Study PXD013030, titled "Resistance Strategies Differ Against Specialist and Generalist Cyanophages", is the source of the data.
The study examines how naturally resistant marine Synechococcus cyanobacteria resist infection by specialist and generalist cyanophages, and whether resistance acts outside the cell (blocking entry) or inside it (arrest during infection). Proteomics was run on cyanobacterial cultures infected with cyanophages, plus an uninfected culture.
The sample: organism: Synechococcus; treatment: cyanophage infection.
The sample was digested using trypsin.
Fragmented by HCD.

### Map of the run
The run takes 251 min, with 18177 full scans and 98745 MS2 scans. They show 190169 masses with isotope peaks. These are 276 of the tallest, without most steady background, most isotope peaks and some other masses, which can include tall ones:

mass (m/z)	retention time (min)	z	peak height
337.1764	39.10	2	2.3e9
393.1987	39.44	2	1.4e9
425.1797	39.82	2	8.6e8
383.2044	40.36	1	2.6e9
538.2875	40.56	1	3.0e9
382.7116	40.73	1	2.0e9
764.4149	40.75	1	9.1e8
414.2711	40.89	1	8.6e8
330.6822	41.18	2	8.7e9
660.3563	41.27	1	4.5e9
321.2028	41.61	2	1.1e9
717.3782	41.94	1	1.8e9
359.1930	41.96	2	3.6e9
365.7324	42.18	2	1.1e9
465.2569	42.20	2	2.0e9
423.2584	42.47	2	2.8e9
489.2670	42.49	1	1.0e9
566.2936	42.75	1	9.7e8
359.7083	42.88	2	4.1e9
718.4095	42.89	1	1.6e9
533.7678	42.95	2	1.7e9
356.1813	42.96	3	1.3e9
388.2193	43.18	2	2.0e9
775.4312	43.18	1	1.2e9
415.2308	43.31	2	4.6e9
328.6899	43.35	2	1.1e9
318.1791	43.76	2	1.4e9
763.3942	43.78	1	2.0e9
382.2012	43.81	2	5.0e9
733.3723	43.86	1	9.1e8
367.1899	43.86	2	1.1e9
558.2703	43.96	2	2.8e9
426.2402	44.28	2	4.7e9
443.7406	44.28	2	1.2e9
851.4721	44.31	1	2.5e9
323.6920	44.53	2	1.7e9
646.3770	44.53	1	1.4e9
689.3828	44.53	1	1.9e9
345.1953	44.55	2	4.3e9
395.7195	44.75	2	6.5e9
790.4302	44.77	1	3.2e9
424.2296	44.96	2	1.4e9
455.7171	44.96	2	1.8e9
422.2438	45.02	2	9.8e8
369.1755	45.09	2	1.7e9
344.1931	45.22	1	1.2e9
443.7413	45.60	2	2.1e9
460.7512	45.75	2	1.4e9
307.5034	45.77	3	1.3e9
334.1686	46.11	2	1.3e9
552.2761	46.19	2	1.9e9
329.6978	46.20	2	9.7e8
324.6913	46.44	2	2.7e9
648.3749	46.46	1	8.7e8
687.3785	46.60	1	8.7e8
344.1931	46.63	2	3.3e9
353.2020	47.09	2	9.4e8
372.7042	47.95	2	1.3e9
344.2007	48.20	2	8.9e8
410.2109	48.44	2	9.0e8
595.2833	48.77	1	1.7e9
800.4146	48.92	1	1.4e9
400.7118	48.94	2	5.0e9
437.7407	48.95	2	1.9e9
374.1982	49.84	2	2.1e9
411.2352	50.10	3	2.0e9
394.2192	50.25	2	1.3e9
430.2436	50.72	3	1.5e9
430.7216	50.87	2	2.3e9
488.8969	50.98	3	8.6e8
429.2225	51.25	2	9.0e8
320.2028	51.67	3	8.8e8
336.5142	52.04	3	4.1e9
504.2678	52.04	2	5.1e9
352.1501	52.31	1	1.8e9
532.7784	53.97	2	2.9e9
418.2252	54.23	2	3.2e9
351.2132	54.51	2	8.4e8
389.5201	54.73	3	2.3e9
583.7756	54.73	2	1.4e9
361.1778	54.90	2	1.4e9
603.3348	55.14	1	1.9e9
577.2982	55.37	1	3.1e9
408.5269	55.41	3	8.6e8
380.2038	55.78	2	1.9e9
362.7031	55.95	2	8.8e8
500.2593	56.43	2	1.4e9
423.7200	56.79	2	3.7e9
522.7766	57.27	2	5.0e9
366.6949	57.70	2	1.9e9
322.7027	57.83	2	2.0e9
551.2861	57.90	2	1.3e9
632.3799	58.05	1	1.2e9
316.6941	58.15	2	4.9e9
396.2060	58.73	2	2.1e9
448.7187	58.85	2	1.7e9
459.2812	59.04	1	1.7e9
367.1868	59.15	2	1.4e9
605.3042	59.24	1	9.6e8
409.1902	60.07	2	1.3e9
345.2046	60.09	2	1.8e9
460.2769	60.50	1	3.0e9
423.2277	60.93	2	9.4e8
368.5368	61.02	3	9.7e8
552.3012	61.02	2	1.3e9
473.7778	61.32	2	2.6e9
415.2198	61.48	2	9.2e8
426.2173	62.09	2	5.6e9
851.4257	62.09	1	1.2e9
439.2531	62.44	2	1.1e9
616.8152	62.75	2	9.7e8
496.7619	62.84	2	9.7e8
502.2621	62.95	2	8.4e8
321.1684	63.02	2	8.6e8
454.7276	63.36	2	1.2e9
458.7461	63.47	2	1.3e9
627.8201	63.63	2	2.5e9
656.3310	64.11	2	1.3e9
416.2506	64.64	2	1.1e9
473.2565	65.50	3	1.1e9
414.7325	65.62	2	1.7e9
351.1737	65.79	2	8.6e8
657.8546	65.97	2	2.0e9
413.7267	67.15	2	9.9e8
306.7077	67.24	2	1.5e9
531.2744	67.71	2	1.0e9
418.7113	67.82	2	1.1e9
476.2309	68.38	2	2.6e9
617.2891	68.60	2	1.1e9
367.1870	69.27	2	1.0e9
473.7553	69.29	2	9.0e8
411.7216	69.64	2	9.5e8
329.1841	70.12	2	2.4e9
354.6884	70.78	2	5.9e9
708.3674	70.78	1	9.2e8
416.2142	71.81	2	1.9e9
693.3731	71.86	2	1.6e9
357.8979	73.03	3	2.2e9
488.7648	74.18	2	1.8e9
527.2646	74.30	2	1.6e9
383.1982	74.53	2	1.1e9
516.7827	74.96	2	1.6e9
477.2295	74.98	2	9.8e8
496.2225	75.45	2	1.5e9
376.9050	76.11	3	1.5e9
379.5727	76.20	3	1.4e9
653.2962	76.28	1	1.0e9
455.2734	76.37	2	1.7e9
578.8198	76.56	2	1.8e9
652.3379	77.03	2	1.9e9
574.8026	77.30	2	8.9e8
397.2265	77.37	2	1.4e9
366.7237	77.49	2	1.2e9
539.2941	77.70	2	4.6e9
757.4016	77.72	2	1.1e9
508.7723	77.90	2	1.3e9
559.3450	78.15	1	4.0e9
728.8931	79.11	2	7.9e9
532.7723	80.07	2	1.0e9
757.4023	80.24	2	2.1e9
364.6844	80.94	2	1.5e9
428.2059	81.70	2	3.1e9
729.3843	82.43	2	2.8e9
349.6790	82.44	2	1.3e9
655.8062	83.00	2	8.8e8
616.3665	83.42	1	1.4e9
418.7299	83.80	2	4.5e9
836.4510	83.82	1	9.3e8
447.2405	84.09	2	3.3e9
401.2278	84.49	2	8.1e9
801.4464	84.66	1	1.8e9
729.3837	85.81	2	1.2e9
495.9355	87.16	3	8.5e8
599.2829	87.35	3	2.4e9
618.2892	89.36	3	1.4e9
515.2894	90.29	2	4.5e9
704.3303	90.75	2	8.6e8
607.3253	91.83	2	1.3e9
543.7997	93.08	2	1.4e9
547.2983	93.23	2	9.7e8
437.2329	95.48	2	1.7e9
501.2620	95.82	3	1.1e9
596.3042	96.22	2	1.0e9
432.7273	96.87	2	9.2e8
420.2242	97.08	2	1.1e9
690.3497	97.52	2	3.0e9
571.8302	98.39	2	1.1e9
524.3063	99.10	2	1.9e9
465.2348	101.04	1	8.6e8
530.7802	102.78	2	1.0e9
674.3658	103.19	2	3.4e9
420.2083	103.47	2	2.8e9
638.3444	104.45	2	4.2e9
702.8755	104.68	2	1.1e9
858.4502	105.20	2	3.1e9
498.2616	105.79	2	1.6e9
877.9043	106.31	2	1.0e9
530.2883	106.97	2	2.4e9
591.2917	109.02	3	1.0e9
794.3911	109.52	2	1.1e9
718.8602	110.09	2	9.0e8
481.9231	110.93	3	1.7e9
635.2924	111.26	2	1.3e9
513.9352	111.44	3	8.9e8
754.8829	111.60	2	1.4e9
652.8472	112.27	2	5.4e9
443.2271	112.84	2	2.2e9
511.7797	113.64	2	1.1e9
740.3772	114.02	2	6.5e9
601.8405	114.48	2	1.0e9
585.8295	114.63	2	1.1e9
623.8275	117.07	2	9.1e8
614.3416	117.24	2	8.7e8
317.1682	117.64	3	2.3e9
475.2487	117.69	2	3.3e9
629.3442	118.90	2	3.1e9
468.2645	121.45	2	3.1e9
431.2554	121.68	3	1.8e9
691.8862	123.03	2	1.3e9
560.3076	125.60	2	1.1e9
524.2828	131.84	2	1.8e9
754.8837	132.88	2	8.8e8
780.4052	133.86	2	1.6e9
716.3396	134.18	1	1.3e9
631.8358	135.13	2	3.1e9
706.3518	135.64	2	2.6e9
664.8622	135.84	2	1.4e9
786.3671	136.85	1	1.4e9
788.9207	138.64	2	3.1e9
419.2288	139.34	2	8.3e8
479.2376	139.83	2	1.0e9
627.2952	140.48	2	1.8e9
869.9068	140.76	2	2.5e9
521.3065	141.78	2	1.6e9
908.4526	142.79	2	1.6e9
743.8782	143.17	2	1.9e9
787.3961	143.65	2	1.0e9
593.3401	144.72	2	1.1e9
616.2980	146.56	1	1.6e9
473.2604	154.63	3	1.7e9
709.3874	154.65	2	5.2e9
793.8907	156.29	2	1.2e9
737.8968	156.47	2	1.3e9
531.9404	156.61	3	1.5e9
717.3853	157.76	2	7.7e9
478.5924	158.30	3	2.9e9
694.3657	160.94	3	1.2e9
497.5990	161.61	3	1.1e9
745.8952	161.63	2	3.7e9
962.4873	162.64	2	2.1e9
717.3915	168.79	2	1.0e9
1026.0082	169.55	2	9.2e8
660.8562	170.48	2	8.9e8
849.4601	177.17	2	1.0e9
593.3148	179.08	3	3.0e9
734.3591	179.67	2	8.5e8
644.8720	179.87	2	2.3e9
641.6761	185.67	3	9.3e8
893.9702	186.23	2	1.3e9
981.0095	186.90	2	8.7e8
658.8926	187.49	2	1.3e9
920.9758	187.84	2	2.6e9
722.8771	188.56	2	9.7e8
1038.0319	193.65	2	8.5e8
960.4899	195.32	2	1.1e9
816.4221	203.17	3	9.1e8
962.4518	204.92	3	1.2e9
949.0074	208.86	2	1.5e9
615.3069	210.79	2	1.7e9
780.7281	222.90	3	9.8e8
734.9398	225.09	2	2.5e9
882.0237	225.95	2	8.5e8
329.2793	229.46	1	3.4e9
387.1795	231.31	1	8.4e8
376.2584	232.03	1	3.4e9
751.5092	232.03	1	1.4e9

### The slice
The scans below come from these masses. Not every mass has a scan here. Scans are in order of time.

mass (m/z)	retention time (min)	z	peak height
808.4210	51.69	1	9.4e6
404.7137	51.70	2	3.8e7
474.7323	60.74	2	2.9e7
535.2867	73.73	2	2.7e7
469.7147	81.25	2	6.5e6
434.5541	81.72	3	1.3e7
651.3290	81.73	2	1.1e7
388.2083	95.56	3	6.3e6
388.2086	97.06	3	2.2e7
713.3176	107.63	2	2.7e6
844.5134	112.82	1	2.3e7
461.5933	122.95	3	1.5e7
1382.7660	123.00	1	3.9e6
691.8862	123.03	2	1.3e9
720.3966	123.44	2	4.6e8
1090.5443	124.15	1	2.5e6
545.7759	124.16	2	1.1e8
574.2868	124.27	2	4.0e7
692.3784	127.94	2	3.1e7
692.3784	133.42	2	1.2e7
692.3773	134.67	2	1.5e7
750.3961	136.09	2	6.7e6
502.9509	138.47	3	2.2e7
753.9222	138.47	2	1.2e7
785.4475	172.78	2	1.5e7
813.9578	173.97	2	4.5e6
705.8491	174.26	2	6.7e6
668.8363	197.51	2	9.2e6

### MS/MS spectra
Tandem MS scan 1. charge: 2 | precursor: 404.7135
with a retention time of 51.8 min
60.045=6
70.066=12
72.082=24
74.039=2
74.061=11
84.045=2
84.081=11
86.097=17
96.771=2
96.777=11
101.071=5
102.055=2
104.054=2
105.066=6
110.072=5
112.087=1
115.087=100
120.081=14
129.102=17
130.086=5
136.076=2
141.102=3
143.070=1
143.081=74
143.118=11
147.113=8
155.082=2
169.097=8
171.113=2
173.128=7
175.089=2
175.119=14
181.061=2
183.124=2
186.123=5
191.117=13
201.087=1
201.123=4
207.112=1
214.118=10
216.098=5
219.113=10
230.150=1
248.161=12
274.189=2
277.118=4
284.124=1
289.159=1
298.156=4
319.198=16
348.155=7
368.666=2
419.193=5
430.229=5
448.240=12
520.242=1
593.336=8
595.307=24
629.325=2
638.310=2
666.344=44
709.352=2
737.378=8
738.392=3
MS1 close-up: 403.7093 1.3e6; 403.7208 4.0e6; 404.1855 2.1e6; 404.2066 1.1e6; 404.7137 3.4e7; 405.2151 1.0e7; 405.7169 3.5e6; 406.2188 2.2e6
Sequence: AAAFEATK, probability 99%
Annotated peaks:
  74.061 Imm-T
  84.045 Imm-E-18
  84.081 Imm-K-17
  102.055 Imm-E
  115.087 a2
  120.081 Imm-F
  129.102 y1-18
  130.086 y1-17
  143.081 b2
  147.113 y1
  186.123 a3
  191.117 internal AF-28
  201.087 internal EA
  214.118 b3
  219.113 internal AF
  230.150 y2-18
  248.161 y2
  277.118 internal FE
  298.156 y5^2
  319.198 y3
  348.155 internal AFE
  419.193 internal AAFE
  430.229 y4-18
  448.240 y4
  595.307 y5
  666.344 y6
  737.378 y7

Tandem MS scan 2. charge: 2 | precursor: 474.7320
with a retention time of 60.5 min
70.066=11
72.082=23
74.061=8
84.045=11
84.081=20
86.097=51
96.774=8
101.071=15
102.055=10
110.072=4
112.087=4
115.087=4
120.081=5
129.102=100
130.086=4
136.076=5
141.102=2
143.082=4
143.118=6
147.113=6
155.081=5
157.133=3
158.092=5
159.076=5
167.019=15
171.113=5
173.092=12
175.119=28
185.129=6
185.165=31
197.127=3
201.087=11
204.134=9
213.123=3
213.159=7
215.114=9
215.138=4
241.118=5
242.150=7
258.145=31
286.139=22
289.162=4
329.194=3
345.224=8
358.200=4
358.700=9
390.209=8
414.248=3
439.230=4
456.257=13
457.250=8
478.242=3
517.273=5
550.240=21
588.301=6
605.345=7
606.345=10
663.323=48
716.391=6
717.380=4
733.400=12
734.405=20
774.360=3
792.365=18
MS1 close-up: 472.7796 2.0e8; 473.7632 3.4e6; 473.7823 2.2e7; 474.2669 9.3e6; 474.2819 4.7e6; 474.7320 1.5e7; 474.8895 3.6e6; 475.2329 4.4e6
Sequence: [+57.0215]-VELC[+57.0215]TGGR, probability 85%; alternatively something else, probability 15%
Annotated peaks:
  72.082 Imm-V
  74.061 Imm-T
  84.045 Imm-E-18
  86.097 Imm-L/I
  102.055 Imm-E
  112.087 Imm-R-17
  129.102 a1
  158.092 y1-17
  159.076 internal TG
  175.119 y1
  215.114 y2-17
  258.145 a2
  286.139 b2
  289.162 y3
  390.209 y4
  550.240 y5
  663.323 y6
  792.365 y7

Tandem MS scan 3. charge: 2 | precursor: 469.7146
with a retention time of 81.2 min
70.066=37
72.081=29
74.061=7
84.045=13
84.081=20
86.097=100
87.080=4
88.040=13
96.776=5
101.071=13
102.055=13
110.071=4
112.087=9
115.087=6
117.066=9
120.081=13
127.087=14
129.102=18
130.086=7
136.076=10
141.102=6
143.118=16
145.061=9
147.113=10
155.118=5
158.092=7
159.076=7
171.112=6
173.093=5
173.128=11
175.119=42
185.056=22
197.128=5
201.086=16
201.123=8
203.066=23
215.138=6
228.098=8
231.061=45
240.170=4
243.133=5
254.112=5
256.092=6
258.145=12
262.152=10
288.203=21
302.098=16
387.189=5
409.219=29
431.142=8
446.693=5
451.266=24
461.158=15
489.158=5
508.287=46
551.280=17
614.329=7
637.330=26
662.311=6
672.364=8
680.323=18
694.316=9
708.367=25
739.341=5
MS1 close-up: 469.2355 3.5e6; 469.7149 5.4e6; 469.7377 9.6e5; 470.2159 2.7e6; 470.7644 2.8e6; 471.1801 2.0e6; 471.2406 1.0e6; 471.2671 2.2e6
Sequence: DDAEVFSR, probability 99%
Annotated peaks:
  72.081 Imm-V
  84.045 Imm-E-18
  88.040 a1
  102.055 Imm-E
  112.087 Imm-R-17
  120.081 Imm-F
  158.092 y1-17
  175.119 y1
  203.066 a2
  231.061 b2
  262.152 y2
  302.098 b3
  409.219 y3
  431.142 b4
  508.287 y4
  637.330 y5
  708.367 y6

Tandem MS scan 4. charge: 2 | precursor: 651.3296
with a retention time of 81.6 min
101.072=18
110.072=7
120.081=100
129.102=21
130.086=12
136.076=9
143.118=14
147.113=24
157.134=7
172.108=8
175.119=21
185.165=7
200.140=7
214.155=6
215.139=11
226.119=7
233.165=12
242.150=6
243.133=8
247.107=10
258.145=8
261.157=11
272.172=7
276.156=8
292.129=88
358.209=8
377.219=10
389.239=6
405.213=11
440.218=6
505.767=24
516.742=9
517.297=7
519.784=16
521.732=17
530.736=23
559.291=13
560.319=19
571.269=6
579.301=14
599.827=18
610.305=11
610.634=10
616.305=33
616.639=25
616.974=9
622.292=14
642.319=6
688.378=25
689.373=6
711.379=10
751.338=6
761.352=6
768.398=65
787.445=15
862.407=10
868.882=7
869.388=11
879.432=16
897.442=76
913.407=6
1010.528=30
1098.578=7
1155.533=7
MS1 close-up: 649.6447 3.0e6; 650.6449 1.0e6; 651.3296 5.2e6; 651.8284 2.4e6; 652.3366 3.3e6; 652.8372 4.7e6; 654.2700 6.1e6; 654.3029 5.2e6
Sequence: SGFIEGGHQLEK, probability 99%
Annotated peaks:
  101.072 Imm-Q
  110.072 Imm-H
  120.081 Imm-F
  129.102 y1-18
  130.086 y1-17
  147.113 y1
  214.155 internal QL-28
  215.139 internal IE-28
  233.165 internal FI-28
  242.150 internal QL
  243.133 internal IE
  258.145 y2-18
  261.157 internal FI
  276.156 y2
  292.129 b3
  377.219 a4
  389.239 y3
  405.213 b4
  440.218 y8-18^2
  505.767 y9^2
  517.297 y4
  579.301 y10^2
  642.319 precursor-18^2
  711.379 y6
  768.398 y7
  879.432 y8-18
  897.442 y8
  913.407 b9
  1010.528 y9
  1155.533 b11

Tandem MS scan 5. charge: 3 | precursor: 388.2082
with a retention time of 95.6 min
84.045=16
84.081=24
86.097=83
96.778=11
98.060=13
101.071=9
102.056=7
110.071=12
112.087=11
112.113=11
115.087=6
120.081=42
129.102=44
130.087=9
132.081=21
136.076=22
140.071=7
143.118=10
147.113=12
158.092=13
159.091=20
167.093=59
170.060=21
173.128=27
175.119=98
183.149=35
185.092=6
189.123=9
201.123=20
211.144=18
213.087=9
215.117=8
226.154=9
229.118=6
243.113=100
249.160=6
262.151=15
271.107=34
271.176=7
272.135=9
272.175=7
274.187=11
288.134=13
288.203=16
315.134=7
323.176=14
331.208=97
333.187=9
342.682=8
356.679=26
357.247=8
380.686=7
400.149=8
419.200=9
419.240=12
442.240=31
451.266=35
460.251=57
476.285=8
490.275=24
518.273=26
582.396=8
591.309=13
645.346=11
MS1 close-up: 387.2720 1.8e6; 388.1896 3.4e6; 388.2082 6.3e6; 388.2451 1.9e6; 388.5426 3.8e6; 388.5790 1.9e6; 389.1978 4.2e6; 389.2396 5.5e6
Sequence: RDFVH[+57.0215]YLR, probability 90%
Annotated peaks:
  86.097 Imm-L/I
  110.071 Imm-H
  112.087 Imm-R-17
  120.081 Imm-F
  136.076 Imm-Y
  158.092 y1-17
  175.119 y1
  271.176 y2-17
  272.135 b2
  288.203 y2
  323.176 y4^2
  356.679 b5^2
  419.200 b3
  451.266 y3
  490.275 a4
  518.273 b4
  645.346 y4

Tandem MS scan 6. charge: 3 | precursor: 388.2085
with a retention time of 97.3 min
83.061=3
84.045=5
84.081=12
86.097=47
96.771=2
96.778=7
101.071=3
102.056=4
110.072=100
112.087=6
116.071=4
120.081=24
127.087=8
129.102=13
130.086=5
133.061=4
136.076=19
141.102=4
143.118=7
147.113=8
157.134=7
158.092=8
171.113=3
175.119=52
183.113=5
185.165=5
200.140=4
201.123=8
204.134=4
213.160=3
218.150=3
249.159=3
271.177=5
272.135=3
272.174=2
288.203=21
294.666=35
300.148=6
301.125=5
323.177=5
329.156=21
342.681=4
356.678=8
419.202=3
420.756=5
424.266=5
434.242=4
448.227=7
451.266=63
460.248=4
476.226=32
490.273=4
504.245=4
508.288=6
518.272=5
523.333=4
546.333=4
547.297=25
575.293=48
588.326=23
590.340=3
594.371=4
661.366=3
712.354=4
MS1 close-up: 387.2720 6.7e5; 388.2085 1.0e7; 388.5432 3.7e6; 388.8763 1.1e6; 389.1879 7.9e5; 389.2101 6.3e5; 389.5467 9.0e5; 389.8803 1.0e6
Sequence: [+57.0215]-RDFVHYLR, probability 45%; alternatively RD[+57.0215]FVHYLR, probability 20%; alternatively something else, probability 35%
Too few site-determining ions to place the modification firmly.
Annotated peaks, assuming the first:
  86.097 Imm-L/I
  110.072 Imm-H
  112.087 Imm-R-17
  120.081 Imm-F
  136.076 Imm-Y
  158.092 y1-17
  175.119 y1
  271.177 y2-17
  288.203 y2
  294.666 y4^2
  329.156 b2
  356.678 b5^2
  434.242 y3-17
  448.227 a3
  451.266 y3
  476.226 b3
  547.297 a4
  575.293 b4
  588.326 y4
  712.354 b5

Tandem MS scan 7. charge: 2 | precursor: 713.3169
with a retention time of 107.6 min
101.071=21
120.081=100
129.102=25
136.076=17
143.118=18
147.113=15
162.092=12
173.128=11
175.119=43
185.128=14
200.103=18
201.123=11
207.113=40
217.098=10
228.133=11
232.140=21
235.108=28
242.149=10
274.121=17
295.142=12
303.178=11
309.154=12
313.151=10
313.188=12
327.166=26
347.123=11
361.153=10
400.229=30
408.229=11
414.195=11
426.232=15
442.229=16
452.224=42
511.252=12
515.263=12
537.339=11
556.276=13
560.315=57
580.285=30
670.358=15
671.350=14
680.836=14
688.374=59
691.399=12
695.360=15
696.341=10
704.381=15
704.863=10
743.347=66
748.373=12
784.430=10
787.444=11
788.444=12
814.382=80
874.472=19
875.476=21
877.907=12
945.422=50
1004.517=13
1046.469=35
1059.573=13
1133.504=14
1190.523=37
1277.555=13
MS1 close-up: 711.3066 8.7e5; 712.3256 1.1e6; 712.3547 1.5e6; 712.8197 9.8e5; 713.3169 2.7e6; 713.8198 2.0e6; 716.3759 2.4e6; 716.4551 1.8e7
Sequence: FSGSTMAYQGYGR with an M+1 precursor, probability 99%
Annotated peaks:
  101.071 Imm-Q
  120.081 Imm-F
  136.076 Imm-Y
  175.119 y1
  207.113 a2
  217.098 b2-18
  232.140 y2
  235.108 b2
  274.121 b3-18
  361.153 b4-18
  452.224 y4
  580.285 y5
  743.347 y6
  814.382 y7
  945.422 y8
  1046.469 y9
  1133.504 y10
  1190.523 y11
  1277.555 y12

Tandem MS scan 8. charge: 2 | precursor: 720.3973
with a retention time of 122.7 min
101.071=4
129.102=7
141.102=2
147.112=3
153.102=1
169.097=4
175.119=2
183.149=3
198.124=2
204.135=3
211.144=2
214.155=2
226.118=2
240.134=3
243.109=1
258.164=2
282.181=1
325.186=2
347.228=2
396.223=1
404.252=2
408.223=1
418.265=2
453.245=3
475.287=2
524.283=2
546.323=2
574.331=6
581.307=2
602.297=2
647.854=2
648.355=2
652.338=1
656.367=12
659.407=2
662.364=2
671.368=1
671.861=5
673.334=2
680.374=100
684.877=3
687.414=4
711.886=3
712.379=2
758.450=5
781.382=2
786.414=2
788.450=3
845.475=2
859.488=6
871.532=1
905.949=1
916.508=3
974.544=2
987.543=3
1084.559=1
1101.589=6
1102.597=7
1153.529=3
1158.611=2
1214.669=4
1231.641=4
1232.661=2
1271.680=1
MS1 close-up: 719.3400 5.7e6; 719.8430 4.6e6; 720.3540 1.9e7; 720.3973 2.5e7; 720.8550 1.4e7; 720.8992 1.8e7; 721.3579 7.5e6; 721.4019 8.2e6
Sequence: [+57.0215]-APLNQAEIQASIK, probability 75%; alternatively something else, probability 25%
Annotated peaks:
  101.071 a1
  129.102 y1-18
  147.112 y1
  198.124 a2
  226.118 b2
  325.186 internal PLN
  347.228 y3
  418.265 y4
  453.245 b4
  524.283 internal PLNQA
  546.323 y5
  581.307 b5
  647.854 y12-17^2
  648.355 y12-17^2 M+1
  652.338 b6
  656.367 y12^2
  659.407 y6
  711.886 precursor-17^2
  781.382 b7
  788.450 y7
  859.488 y8
  987.543 y9
  1084.559 y10-17
  1101.589 y10
  1102.597 y10 M+1
  1214.669 y11

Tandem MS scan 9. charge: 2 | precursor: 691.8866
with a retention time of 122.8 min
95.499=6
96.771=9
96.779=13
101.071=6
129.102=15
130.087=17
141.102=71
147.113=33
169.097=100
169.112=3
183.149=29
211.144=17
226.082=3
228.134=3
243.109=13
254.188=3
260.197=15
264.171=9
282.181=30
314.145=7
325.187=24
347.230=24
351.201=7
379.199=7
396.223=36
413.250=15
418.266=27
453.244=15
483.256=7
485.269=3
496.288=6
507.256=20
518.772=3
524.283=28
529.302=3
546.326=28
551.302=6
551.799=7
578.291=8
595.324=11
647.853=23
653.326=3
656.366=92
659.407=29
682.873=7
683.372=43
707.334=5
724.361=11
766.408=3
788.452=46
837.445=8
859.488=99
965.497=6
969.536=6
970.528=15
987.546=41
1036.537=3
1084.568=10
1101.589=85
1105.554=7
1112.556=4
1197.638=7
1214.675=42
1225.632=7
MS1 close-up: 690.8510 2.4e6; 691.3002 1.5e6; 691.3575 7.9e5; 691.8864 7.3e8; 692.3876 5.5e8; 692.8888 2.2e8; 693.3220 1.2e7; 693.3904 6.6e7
Sequence: APLNQAEIQASIK, probability 99%
Annotated peaks:
  101.071 Imm-Q
  129.102 y1-18
  130.087 y1-17
  141.102 a2
  147.113 y1
  169.097 b2
  183.149 internal PL-28
  211.144 internal PL
  228.134 internal LN
  243.109 internal NQ
  254.188 a3
  260.197 y2
  264.171 b3-18
  282.181 b3
  314.145 internal NQA
  325.187 internal PLN
  347.230 y3
  379.199 b4-17
  396.223 b4
  418.266 y4
  453.244 internal PLNQ
  485.269 y9-18^2
  496.288 a5
  507.256 b5-17
  524.283 b5
  529.302 y5-17
  546.326 y5
  551.302 y10^2
  551.799 y10^2 M+1
  578.291 b6-17
  595.324 b6
  647.853 y12-17^2
  653.326 internal PLNQAE
  656.366 y12^2
  659.407 y6
  682.873 precursor-18^2
  683.372 precursor-17^2
  707.334 b7-17
  724.361 b7
  788.452 y7
  837.445 b8
  859.488 y8
  965.497 b9
  969.536 y9-18
  970.528 y9-17
  987.546 y9
  1036.537 b10
  1084.568 y10-17
  1101.589 y10
  1105.554 b11-18
  1197.638 y11-17
  1214.675 y11

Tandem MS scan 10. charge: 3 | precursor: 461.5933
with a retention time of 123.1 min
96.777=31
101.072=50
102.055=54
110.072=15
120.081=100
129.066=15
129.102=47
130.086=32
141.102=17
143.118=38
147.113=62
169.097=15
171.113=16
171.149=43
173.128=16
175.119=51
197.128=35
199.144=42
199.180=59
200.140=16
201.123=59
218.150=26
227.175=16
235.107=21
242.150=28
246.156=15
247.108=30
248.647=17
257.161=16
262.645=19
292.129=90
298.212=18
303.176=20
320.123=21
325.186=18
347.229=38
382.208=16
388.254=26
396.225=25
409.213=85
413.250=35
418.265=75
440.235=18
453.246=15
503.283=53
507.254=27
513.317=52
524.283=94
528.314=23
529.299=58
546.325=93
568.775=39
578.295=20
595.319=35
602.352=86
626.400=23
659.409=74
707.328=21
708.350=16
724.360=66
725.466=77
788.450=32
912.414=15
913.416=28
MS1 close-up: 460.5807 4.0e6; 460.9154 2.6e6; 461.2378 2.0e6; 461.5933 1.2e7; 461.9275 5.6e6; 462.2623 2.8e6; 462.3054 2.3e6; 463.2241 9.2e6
The same neutral mass as scan 9, at another charge and at about the same time. Recurring here: scan 9's b6, b7, y1, y3, y4, y5, y6 and y7.
Sequence: APLNQAEIQASIK, probability 99%
Annotated peaks:
  101.072 Imm-Q
  102.055 Imm-E
  129.102 y1-18
  130.086 y1-17
  141.102 a2
  147.113 y1
  169.097 b2
  201.123 y4-17^2
  325.186 internal PLN
  347.229 y3
  396.225 b4
  418.265 y4
  453.246 internal PLNQ
  507.254 b5-17
  524.283 b5
  528.314 y5-18
  529.299 y5-17
  546.325 y5
  578.295 b6-17
  595.319 b6
  659.409 y6
  724.360 b7
  788.450 y7

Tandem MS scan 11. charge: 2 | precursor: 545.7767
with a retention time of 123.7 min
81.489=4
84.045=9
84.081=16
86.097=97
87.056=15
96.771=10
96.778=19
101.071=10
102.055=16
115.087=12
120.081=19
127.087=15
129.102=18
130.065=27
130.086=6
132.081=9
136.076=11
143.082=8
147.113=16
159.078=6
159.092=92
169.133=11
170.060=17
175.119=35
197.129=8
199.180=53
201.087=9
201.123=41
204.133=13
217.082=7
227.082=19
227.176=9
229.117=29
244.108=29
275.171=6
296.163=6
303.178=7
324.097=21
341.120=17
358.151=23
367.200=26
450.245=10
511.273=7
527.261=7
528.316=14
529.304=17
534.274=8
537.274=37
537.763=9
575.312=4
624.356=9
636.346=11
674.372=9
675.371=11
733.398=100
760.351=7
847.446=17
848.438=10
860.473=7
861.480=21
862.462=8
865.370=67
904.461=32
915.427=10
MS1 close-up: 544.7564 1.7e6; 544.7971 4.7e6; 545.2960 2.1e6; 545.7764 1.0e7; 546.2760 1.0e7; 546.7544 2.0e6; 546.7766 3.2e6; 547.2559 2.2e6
Sequence: WGNPVSFQR, probability 99%
Annotated peaks:
  84.045 Imm-Q-17
  87.056 Imm-N
  101.071 Imm-Q
  120.081 Imm-F
  159.092 Imm-W
  175.119 y1
  244.108 b2
  303.178 y2
  341.120 b3-17
  358.151 b3
  367.200 y6^2
  450.245 y3
  537.274 y4
  636.346 y5
  733.398 y6
  847.446 y7
  904.461 y8

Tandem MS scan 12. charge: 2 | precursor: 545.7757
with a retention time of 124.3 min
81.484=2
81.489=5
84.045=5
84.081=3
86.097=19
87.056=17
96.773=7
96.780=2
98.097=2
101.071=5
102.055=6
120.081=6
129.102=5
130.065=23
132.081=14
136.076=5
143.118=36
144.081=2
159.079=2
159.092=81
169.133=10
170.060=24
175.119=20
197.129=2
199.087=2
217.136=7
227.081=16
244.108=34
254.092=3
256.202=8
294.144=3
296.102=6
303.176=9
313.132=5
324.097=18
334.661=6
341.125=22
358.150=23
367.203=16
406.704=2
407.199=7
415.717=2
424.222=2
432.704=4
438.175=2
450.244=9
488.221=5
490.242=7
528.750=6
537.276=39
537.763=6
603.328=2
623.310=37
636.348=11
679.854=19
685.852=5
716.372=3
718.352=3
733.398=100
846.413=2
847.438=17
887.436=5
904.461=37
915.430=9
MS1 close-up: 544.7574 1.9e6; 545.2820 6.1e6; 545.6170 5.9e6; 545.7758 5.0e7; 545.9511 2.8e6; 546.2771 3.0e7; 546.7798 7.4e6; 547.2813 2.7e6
Same precursor as scan 11. Shared peaks include that scan's y2, y3, y4, y5, y6, y6^2, y7 and y8.
Sequence: WGNPVSFQR, probability 99%
Annotated peaks:
  84.045 Imm-Q-17
  87.056 Imm-N
  101.071 Imm-Q
  120.081 Imm-F
  159.092 Imm-W
  169.133 internal PV-28
  175.119 y1
  197.129 internal PV
  244.108 b2
  303.176 y2
  341.125 b3-17
  358.150 b3
  367.203 y6^2
  424.222 y7^2
  438.175 b4-17
  450.244 y3
  537.276 y4
  636.348 y5
  716.372 y6-17
  733.398 y6
  847.438 y7
  887.436 y8-17
  904.461 y8

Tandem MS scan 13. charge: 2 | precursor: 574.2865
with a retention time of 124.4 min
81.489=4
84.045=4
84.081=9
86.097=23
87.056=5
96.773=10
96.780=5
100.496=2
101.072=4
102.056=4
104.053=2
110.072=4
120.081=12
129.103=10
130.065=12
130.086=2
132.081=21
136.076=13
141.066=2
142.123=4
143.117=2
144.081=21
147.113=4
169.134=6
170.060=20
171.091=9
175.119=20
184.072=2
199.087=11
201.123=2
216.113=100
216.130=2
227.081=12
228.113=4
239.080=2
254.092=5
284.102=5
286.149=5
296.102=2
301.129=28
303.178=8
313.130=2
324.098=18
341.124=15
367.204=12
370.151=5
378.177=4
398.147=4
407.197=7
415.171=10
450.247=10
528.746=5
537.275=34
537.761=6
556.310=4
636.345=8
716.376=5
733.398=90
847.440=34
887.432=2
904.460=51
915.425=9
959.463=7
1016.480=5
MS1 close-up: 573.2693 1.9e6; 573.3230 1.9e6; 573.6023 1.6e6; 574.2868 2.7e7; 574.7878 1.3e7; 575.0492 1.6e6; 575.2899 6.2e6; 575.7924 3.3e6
Against scan 11, the neutral mass is about 57.02 Da heavier. Recurring here: that scan's y2, y3, y4, y5, y6, y6^2, y7 and y8. Moved by the same mass: scan 11's b2 to 301.129, b3 to 415.171.
Sequence: [+57.0215]-WGNPVSFQR, probability 65%; alternatively something else, probability 35%
Annotated peaks:
  84.045 Imm-Q-17
  87.056 Imm-N
  101.072 Imm-Q
  120.081 Imm-F
  175.119 y1
  216.113 a1
  286.149 y2-17
  301.129 b2
  303.178 y2
  367.204 y6^2
  398.147 b3-17
  415.171 b3
  450.247 y3
  537.275 y4
  636.345 y5
  716.376 y6-17
  733.398 y6
  847.440 y7
  887.432 y8-17
  904.460 y8

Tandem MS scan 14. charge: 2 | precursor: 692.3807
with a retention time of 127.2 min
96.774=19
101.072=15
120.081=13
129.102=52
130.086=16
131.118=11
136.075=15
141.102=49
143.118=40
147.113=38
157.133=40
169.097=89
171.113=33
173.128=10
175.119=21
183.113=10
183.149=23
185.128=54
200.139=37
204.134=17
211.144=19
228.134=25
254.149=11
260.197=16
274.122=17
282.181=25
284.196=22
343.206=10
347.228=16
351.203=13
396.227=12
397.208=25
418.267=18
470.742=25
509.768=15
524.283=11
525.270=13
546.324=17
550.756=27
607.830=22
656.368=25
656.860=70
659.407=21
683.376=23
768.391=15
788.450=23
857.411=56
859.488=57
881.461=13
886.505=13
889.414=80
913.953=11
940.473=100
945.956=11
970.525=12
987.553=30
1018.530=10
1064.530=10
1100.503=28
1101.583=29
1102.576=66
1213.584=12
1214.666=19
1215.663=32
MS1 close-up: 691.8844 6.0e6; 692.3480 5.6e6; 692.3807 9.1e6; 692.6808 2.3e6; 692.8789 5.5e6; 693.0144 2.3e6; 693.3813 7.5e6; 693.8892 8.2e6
Relative to scan 9, this peptide measures about 0.99 Da heavier. The peaks in common include scan 9's y2, y3, y4, y5, y6, y7, y8 and y9. Moved by the same mass, divided by the ion's charge: scan 9's b4 to 397.208, b5 to 525.270, y10 to 1102.576, y11 to 1215.663, y12^2 to 656.860.
Sequence: APLN[+0.9840]QAEIQASIK, probability 90%; alternatively APLNQAEIQASIK with an M+1 precursor, probability 5%
The extra dalton could be deamidation or an isotope peak.
Annotated peaks, assuming the first:
  101.072 Imm-Q
  129.102 y1-18
  130.086 y1-17
  141.102 a2
  147.113 y1
  169.097 b2
  260.197 y2
  282.181 b3
  347.228 y3
  397.208 b4
  418.267 y4
  525.270 b5
  546.324 y5
  656.860 y12^2
  659.407 y6
  683.376 precursor-18^2
  788.450 y7
  859.488 y8
  970.525 y9-17
  987.553 y9
  1102.576 y10
  1215.663 y11

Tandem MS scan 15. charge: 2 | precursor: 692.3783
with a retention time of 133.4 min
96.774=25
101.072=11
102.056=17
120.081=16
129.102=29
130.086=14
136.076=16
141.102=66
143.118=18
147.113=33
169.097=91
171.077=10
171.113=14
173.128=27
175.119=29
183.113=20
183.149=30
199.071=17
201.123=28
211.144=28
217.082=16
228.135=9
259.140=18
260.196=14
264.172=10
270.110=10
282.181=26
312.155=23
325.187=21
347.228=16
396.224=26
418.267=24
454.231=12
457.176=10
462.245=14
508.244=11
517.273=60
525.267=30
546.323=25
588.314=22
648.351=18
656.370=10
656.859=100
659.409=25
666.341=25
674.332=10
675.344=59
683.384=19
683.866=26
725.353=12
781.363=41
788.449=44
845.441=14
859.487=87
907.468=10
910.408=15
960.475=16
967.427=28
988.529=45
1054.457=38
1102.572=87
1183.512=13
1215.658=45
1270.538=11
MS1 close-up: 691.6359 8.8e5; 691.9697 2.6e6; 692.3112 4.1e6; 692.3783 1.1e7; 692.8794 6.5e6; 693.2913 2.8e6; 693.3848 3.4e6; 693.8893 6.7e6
Same precursor as scan 14, but 6 min later. A modification may sit on another residue here, which would move the fragments between the two sites. The peaks in common include scan 14's y4, y5, y6, y7, y8, y10, y11 and y12^2.
Sequence: APLNQ[+0.9840]AEIQASIK, probability 98%
Annotated peaks:
  101.072 Imm-Q
  102.056 Imm-E
  129.102 y1-18
  130.086 y1-17
  141.102 a2
  147.113 y1
  169.097 b2
  173.128 internal SI-28
  183.113 internal SI-18
  183.149 internal PL-28
  201.123 internal SI
  211.144 internal PL
  228.135 internal LN
  260.196 y2
  264.172 b3-18
  282.181 b3
  325.187 internal PLN
  347.228 y3
  396.224 b4
  418.267 y4
  454.231 internal PLNQ[+0.9840]
  508.244 b5-17
  525.267 b5
  546.323 y5
  648.351 y12-17^2
  656.859 y12^2
  659.409 y6
  683.866 precursor-17^2
  725.353 b7
  788.449 y7
  859.487 y8
  988.529 y9
  1102.572 y10
  1215.658 y11

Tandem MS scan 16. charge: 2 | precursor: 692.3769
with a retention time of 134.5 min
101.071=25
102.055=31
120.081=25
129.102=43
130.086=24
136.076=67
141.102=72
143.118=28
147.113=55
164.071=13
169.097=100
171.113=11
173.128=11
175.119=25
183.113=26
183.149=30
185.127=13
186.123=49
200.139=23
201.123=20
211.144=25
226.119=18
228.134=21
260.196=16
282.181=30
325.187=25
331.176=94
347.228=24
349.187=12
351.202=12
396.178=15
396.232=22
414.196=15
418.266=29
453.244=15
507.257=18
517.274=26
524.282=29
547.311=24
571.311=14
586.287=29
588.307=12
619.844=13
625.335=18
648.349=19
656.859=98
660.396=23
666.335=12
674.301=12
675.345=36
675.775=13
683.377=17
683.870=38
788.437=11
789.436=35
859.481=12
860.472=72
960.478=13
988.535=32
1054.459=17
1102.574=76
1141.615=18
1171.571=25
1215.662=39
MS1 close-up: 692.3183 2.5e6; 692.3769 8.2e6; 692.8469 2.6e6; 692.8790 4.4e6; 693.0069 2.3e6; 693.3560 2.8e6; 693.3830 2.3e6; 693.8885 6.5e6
The same precursor as scan 15. A modification may sit on another residue here, which would move the fragments between the two sites. Recurring here: scan 15's y1, y2, y3, y4, y9, y10, y11 and y12^2.
Sequence: APLNQAEIQ[+0.9840]ASIK, probability 99%
Annotated peaks:
  101.071 Imm-Q
  102.055 Imm-E
  129.102 y1-18
  130.086 y1-17
  141.102 a2
  147.113 y1
  169.097 b2
  173.128 internal SI-28
  183.113 internal SI-18
  183.149 internal PL-28
  200.139 internal LN-28
  201.123 internal SI
  211.144 internal PL
  228.134 internal LN
  260.196 y2
  282.181 b3
  325.187 internal PLN
  347.228 y3
  418.266 y4
  453.244 internal PLNQ
  507.257 b5-17
  524.282 b5
  547.311 y5
  648.349 y12-17^2
  656.859 y12^2
  660.396 y6
  683.377 precursor-18^2
  683.870 precursor-17^2
  789.436 y7
  860.472 y8
  988.535 y9
  1102.574 y10
  1215.662 y11

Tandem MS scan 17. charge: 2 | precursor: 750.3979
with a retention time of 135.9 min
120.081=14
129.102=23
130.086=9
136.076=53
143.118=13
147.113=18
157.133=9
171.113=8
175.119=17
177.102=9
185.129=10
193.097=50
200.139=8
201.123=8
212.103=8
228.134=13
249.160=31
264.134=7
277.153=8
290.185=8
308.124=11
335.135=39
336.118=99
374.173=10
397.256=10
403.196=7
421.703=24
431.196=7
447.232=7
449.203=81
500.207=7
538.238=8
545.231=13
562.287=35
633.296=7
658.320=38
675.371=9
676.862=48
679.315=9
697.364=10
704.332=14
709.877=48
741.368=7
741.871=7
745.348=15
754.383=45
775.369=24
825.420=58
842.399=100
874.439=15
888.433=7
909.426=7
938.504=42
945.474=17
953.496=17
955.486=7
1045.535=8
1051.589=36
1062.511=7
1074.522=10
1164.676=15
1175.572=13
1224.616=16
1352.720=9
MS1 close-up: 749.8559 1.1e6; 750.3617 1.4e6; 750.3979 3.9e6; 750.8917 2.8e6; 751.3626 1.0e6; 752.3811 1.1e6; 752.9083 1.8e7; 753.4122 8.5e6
Sequence: [+57.0215]-YDILLAGGQDHLK, probability 60%; alternatively YD[+57.0215]ILLAGGQDHLK, probability 10%; alternatively something else, probability 30%
Too few site-determining ions to place the modification firmly.
Annotated peaks, assuming the first:
  129.102 y1-18
  130.086 y1-17
  136.076 Imm-Y
  147.113 y1
  157.133 internal LA-28
  185.129 internal LA
  193.097 a1
  308.124 a2
  336.118 b2
  397.256 y3
  431.196 b3-18
  449.203 b3
  562.287 b4
  675.371 b5
  697.364 y6
  754.383 y7
  825.420 y8
  938.504 y9
  1051.589 y10
  1164.676 y11

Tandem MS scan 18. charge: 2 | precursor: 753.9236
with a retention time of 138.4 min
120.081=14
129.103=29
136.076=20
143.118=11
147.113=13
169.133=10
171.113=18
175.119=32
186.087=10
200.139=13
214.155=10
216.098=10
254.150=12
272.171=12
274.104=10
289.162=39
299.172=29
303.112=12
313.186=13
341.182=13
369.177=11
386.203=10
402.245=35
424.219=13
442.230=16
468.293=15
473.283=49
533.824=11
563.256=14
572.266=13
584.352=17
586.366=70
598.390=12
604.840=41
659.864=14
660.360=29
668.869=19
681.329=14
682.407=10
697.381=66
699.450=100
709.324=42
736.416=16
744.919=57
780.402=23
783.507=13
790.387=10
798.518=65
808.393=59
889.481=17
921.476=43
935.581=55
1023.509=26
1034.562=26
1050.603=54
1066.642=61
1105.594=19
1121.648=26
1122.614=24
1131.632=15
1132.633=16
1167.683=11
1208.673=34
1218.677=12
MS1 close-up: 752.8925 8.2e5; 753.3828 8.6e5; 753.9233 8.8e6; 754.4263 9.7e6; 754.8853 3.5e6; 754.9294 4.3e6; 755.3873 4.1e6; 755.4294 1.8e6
Sequence: LGQSADHVILALGGR, probability 99%
Annotated peaks:
  143.118 a2
  171.113 b2
  175.119 y1
  186.087 internal GQ
  216.098 internal QS
  274.104 internal SAD
  289.162 y3
  299.172 b3
  369.177 b4-17
  386.203 b4
  402.245 y4
  468.293 y9^2
  473.283 y5
  572.266 b6
  586.366 y6
  604.840 y12^2
  659.864 y13-18^2
  660.360 y13-17^2
  668.869 y13^2
  681.329 a7
  697.381 y14^2
  699.450 y7
  709.324 b7
  744.919 precursor-18^2
  780.402 a8
  790.387 b8-18
  798.518 y8
  808.393 b8
  921.476 b9
  935.581 y9
  1034.562 b10
  1050.603 y10
  1105.594 b11
  1121.648 y11
  1208.673 y12
  1218.677 b12

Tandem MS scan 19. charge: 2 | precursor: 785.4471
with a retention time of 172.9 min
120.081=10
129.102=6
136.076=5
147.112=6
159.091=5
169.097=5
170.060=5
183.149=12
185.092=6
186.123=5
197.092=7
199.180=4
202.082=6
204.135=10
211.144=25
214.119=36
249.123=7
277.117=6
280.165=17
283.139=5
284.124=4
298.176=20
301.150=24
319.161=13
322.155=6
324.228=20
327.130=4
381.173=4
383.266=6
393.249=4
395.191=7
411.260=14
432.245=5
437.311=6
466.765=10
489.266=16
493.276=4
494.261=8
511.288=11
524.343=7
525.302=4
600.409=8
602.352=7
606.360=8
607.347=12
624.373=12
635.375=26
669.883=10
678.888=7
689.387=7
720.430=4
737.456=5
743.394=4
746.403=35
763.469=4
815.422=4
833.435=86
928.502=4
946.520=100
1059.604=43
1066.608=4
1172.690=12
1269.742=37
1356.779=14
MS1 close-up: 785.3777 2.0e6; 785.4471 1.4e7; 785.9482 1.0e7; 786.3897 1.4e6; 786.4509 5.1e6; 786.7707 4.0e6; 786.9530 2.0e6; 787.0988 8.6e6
Sequence: VNSPLIISGSLGLDGK, probability 99%
Annotated peaks:
  129.102 y1-18
  147.112 y1
  183.149 internal PL-28
  185.092 internal SP
  186.123 a2
  197.092 b2-17
  202.082 internal NS
  204.135 y2
  211.144 internal PL
  214.119 b2
  280.165 internal SPL-18
  283.139 b3-18
  284.124 b3-17
  298.176 internal SPL
  301.150 b3
  319.161 y3
  324.228 internal PLI
  381.173 b4-17
  411.260 internal SPLI
  432.245 y4
  437.311 internal PLII
  489.266 y5
  493.276 b5-18
  494.261 b5-17
  511.288 b5
  524.343 internal PLIIS
  602.352 y6
  606.360 b6-18
  607.347 b6-17
  624.373 b6
  635.375 y13^2
  669.883 y14-18^2
  678.888 y14^2
  689.387 y7
  720.430 b7-17
  737.456 b7
  746.403 y8
  815.422 y9-18
  833.435 y9
  928.502 y10-18
  946.520 y10
  1059.604 y11
  1172.690 y12
  1269.742 y13
  1356.779 y14

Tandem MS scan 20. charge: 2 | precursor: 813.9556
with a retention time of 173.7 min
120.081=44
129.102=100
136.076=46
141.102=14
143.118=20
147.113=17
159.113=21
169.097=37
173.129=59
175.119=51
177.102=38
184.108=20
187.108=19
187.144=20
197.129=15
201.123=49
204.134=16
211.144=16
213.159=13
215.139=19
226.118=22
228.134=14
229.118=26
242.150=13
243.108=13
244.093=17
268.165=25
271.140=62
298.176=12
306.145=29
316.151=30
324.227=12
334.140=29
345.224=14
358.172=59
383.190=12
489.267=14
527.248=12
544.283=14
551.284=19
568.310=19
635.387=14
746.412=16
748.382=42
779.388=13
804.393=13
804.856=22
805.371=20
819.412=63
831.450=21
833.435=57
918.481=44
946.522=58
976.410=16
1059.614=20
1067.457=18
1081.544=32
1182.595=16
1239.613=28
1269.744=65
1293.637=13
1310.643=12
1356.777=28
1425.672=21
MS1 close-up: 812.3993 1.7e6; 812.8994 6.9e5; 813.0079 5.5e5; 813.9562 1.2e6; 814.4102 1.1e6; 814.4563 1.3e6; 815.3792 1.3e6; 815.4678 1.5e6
Against scan 19, the neutral mass is about 57.02 Da heavier. Recurring here: scan 19's y2, y5, y8, y9, y10, y11, y13 and y14. Moved by the same mass: scan 19's b2 to 271.140, b3 to 358.172, b5 to 568.310.
Sequence: [+57.0215]-VNSPLIISGSLGLDGK, probability 65%; alternatively something else, probability 35%
Annotated peaks:
  129.102 a1
  147.113 y1
  187.108 y2-17
  204.134 y2
  271.140 b2
  298.176 internal SPL
  324.227 internal PLI
  358.172 b3
  489.267 y5
  551.284 b5-17
  568.310 b5
  746.412 y8
  833.435 y9
  946.522 y10
  1059.614 y11
  1269.744 y13
  1356.777 y14

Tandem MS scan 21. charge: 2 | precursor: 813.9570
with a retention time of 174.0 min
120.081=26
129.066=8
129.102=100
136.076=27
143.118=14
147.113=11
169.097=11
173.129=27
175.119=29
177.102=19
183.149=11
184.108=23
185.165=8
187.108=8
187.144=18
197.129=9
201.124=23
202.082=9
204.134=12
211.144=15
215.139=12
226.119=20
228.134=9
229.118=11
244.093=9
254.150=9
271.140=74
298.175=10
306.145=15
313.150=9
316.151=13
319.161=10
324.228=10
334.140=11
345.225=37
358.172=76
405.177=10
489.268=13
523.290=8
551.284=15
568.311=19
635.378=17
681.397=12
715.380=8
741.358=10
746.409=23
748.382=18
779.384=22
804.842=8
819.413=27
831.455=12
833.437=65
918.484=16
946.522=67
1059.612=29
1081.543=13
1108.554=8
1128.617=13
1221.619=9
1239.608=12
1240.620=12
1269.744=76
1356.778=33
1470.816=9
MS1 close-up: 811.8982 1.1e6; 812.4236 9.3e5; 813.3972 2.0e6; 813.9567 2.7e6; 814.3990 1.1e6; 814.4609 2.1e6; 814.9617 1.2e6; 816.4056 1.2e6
Compared with scan 19, this peptide measures about 57.02 Da heavier. The peaks in common include scan 19's y5, y8, y9, y10, y11, y13, y13^2 and y14. Moved by the same mass: that scan's b2 to 271.140, b3 to 358.172, b5 to 568.311, b6 to 681.397.
Sequence: [+57.0215]-VNSPLIISGSLGLDGK, probability 85%; alternatively something else, probability 15%
Annotated peaks:
  129.102 a1
  147.113 y1
  173.129 internal IS-28
  183.149 internal PL-28
  187.108 y2-17
  201.124 internal IS
  202.082 internal NS
  204.134 y2
  211.144 internal PL
  229.118 internal LD
  271.140 b2
  298.175 internal SPL
  319.161 y3
  324.228 internal PLI
  358.172 b3
  489.268 y5
  551.284 b5-17
  568.311 b5
  635.378 y13^2
  681.397 b6
  746.409 y8
  833.437 y9
  946.522 y10
  1059.612 y11
  1269.744 y13
  1356.778 y14
  1470.816 y15

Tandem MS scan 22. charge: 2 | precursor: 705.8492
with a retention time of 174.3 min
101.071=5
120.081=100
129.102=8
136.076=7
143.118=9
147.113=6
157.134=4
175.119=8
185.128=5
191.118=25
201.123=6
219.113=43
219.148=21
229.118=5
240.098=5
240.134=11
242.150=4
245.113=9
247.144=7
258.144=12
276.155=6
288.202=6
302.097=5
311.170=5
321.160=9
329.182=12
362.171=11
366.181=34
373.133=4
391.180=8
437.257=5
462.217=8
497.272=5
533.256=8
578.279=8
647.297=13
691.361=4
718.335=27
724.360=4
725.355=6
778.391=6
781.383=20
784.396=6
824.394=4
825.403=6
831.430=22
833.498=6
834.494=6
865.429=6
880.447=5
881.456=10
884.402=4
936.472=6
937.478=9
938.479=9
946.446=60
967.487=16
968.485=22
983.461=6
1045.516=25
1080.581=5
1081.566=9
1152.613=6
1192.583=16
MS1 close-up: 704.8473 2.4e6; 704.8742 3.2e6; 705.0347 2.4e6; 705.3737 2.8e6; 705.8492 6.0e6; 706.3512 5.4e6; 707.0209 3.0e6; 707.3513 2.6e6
Sequence: FAFVDLANAADEK, probability 99%
Annotated peaks:
  120.081 Imm-F
  129.102 y1-18
  147.113 y1
  157.134 internal LA-28
  185.128 internal LA
  191.118 a2
  201.123 internal DL-28
  219.113 b2
  219.148 internal FV-28
  229.118 internal DL
  247.144 internal FV
  258.144 y2-18
  276.155 y2
  362.171 internal FVD
  366.181 b3
  391.180 y3
  462.217 y4
  533.256 y5
  647.297 y6
  718.335 y7
  946.446 y9
  1045.516 y10
  1192.583 y11

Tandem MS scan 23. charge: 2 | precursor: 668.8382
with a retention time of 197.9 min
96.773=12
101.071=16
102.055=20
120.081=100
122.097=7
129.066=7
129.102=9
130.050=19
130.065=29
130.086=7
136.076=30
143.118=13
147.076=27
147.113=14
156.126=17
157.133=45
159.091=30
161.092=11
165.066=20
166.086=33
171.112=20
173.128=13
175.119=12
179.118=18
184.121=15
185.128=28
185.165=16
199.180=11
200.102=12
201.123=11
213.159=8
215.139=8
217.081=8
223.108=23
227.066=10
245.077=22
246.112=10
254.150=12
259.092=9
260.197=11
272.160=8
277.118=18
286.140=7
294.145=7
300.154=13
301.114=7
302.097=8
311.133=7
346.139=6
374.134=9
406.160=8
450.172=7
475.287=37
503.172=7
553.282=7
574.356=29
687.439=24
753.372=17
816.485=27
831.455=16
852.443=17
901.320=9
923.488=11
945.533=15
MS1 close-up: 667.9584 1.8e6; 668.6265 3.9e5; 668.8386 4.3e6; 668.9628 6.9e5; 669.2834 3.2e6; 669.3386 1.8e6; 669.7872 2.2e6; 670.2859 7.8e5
Sequence: EDFEEIVSQLK, probability 99%
Annotated peaks:
  101.071 Imm-Q
  102.055 a1
  120.081 Imm-F
  129.102 y1-18
  130.086 y1-17
  147.113 y1
  217.081 a2
  227.066 b2-18
  245.077 b2
  260.197 y2
  374.134 b3-18
  406.160 internal FEE
  475.287 y4
  503.172 b4-18
  574.356 y5
  687.439 y6
  816.485 y7
  945.533 y8

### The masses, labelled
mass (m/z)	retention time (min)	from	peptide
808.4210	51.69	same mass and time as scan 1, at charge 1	AAAFEATK
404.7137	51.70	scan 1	AAAFEATK
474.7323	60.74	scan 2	[+57.0215]-VELC[+57.0215]TGGR
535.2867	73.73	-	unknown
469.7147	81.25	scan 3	DDAEVFSR
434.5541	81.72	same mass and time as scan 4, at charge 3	SGFIEGGHQLEK
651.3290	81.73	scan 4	SGFIEGGHQLEK
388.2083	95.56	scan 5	RDFVH[+57.0215]YLR
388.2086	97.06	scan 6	[+57.0215]-RDFVHYLR (only a guess)
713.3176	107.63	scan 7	FSGSTMAYQGYGR with an M+1 precursor
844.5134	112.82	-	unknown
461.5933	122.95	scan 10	APLNQAEIQASIK
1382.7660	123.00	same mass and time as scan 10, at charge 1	APLNQAEIQASIK
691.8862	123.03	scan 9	APLNQAEIQASIK
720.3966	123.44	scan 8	[+57.0215]-APLNQAEIQASIK (uncertain)
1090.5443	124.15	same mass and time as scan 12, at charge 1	WGNPVSFQR
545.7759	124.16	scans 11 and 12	WGNPVSFQR
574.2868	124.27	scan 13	[+57.0215]-WGNPVSFQR (uncertain)
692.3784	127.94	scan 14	APLN[+0.9840]QAEIQASIK
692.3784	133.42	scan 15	APLNQ[+0.9840]AEIQASIK
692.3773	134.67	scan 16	APLNQAEIQ[+0.9840]ASIK
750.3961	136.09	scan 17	[+57.0215]-YDILLAGGQDHLK (uncertain)
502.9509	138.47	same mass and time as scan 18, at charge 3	LGQSADHVILALGGR
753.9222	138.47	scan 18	LGQSADHVILALGGR
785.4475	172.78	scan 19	VNSPLIISGSLGLDGK
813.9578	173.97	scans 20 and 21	[+57.0215]-VNSPLIISGSLGLDGK
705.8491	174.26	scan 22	FAFVDLANAADEK
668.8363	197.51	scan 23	EDFEEIVSQLK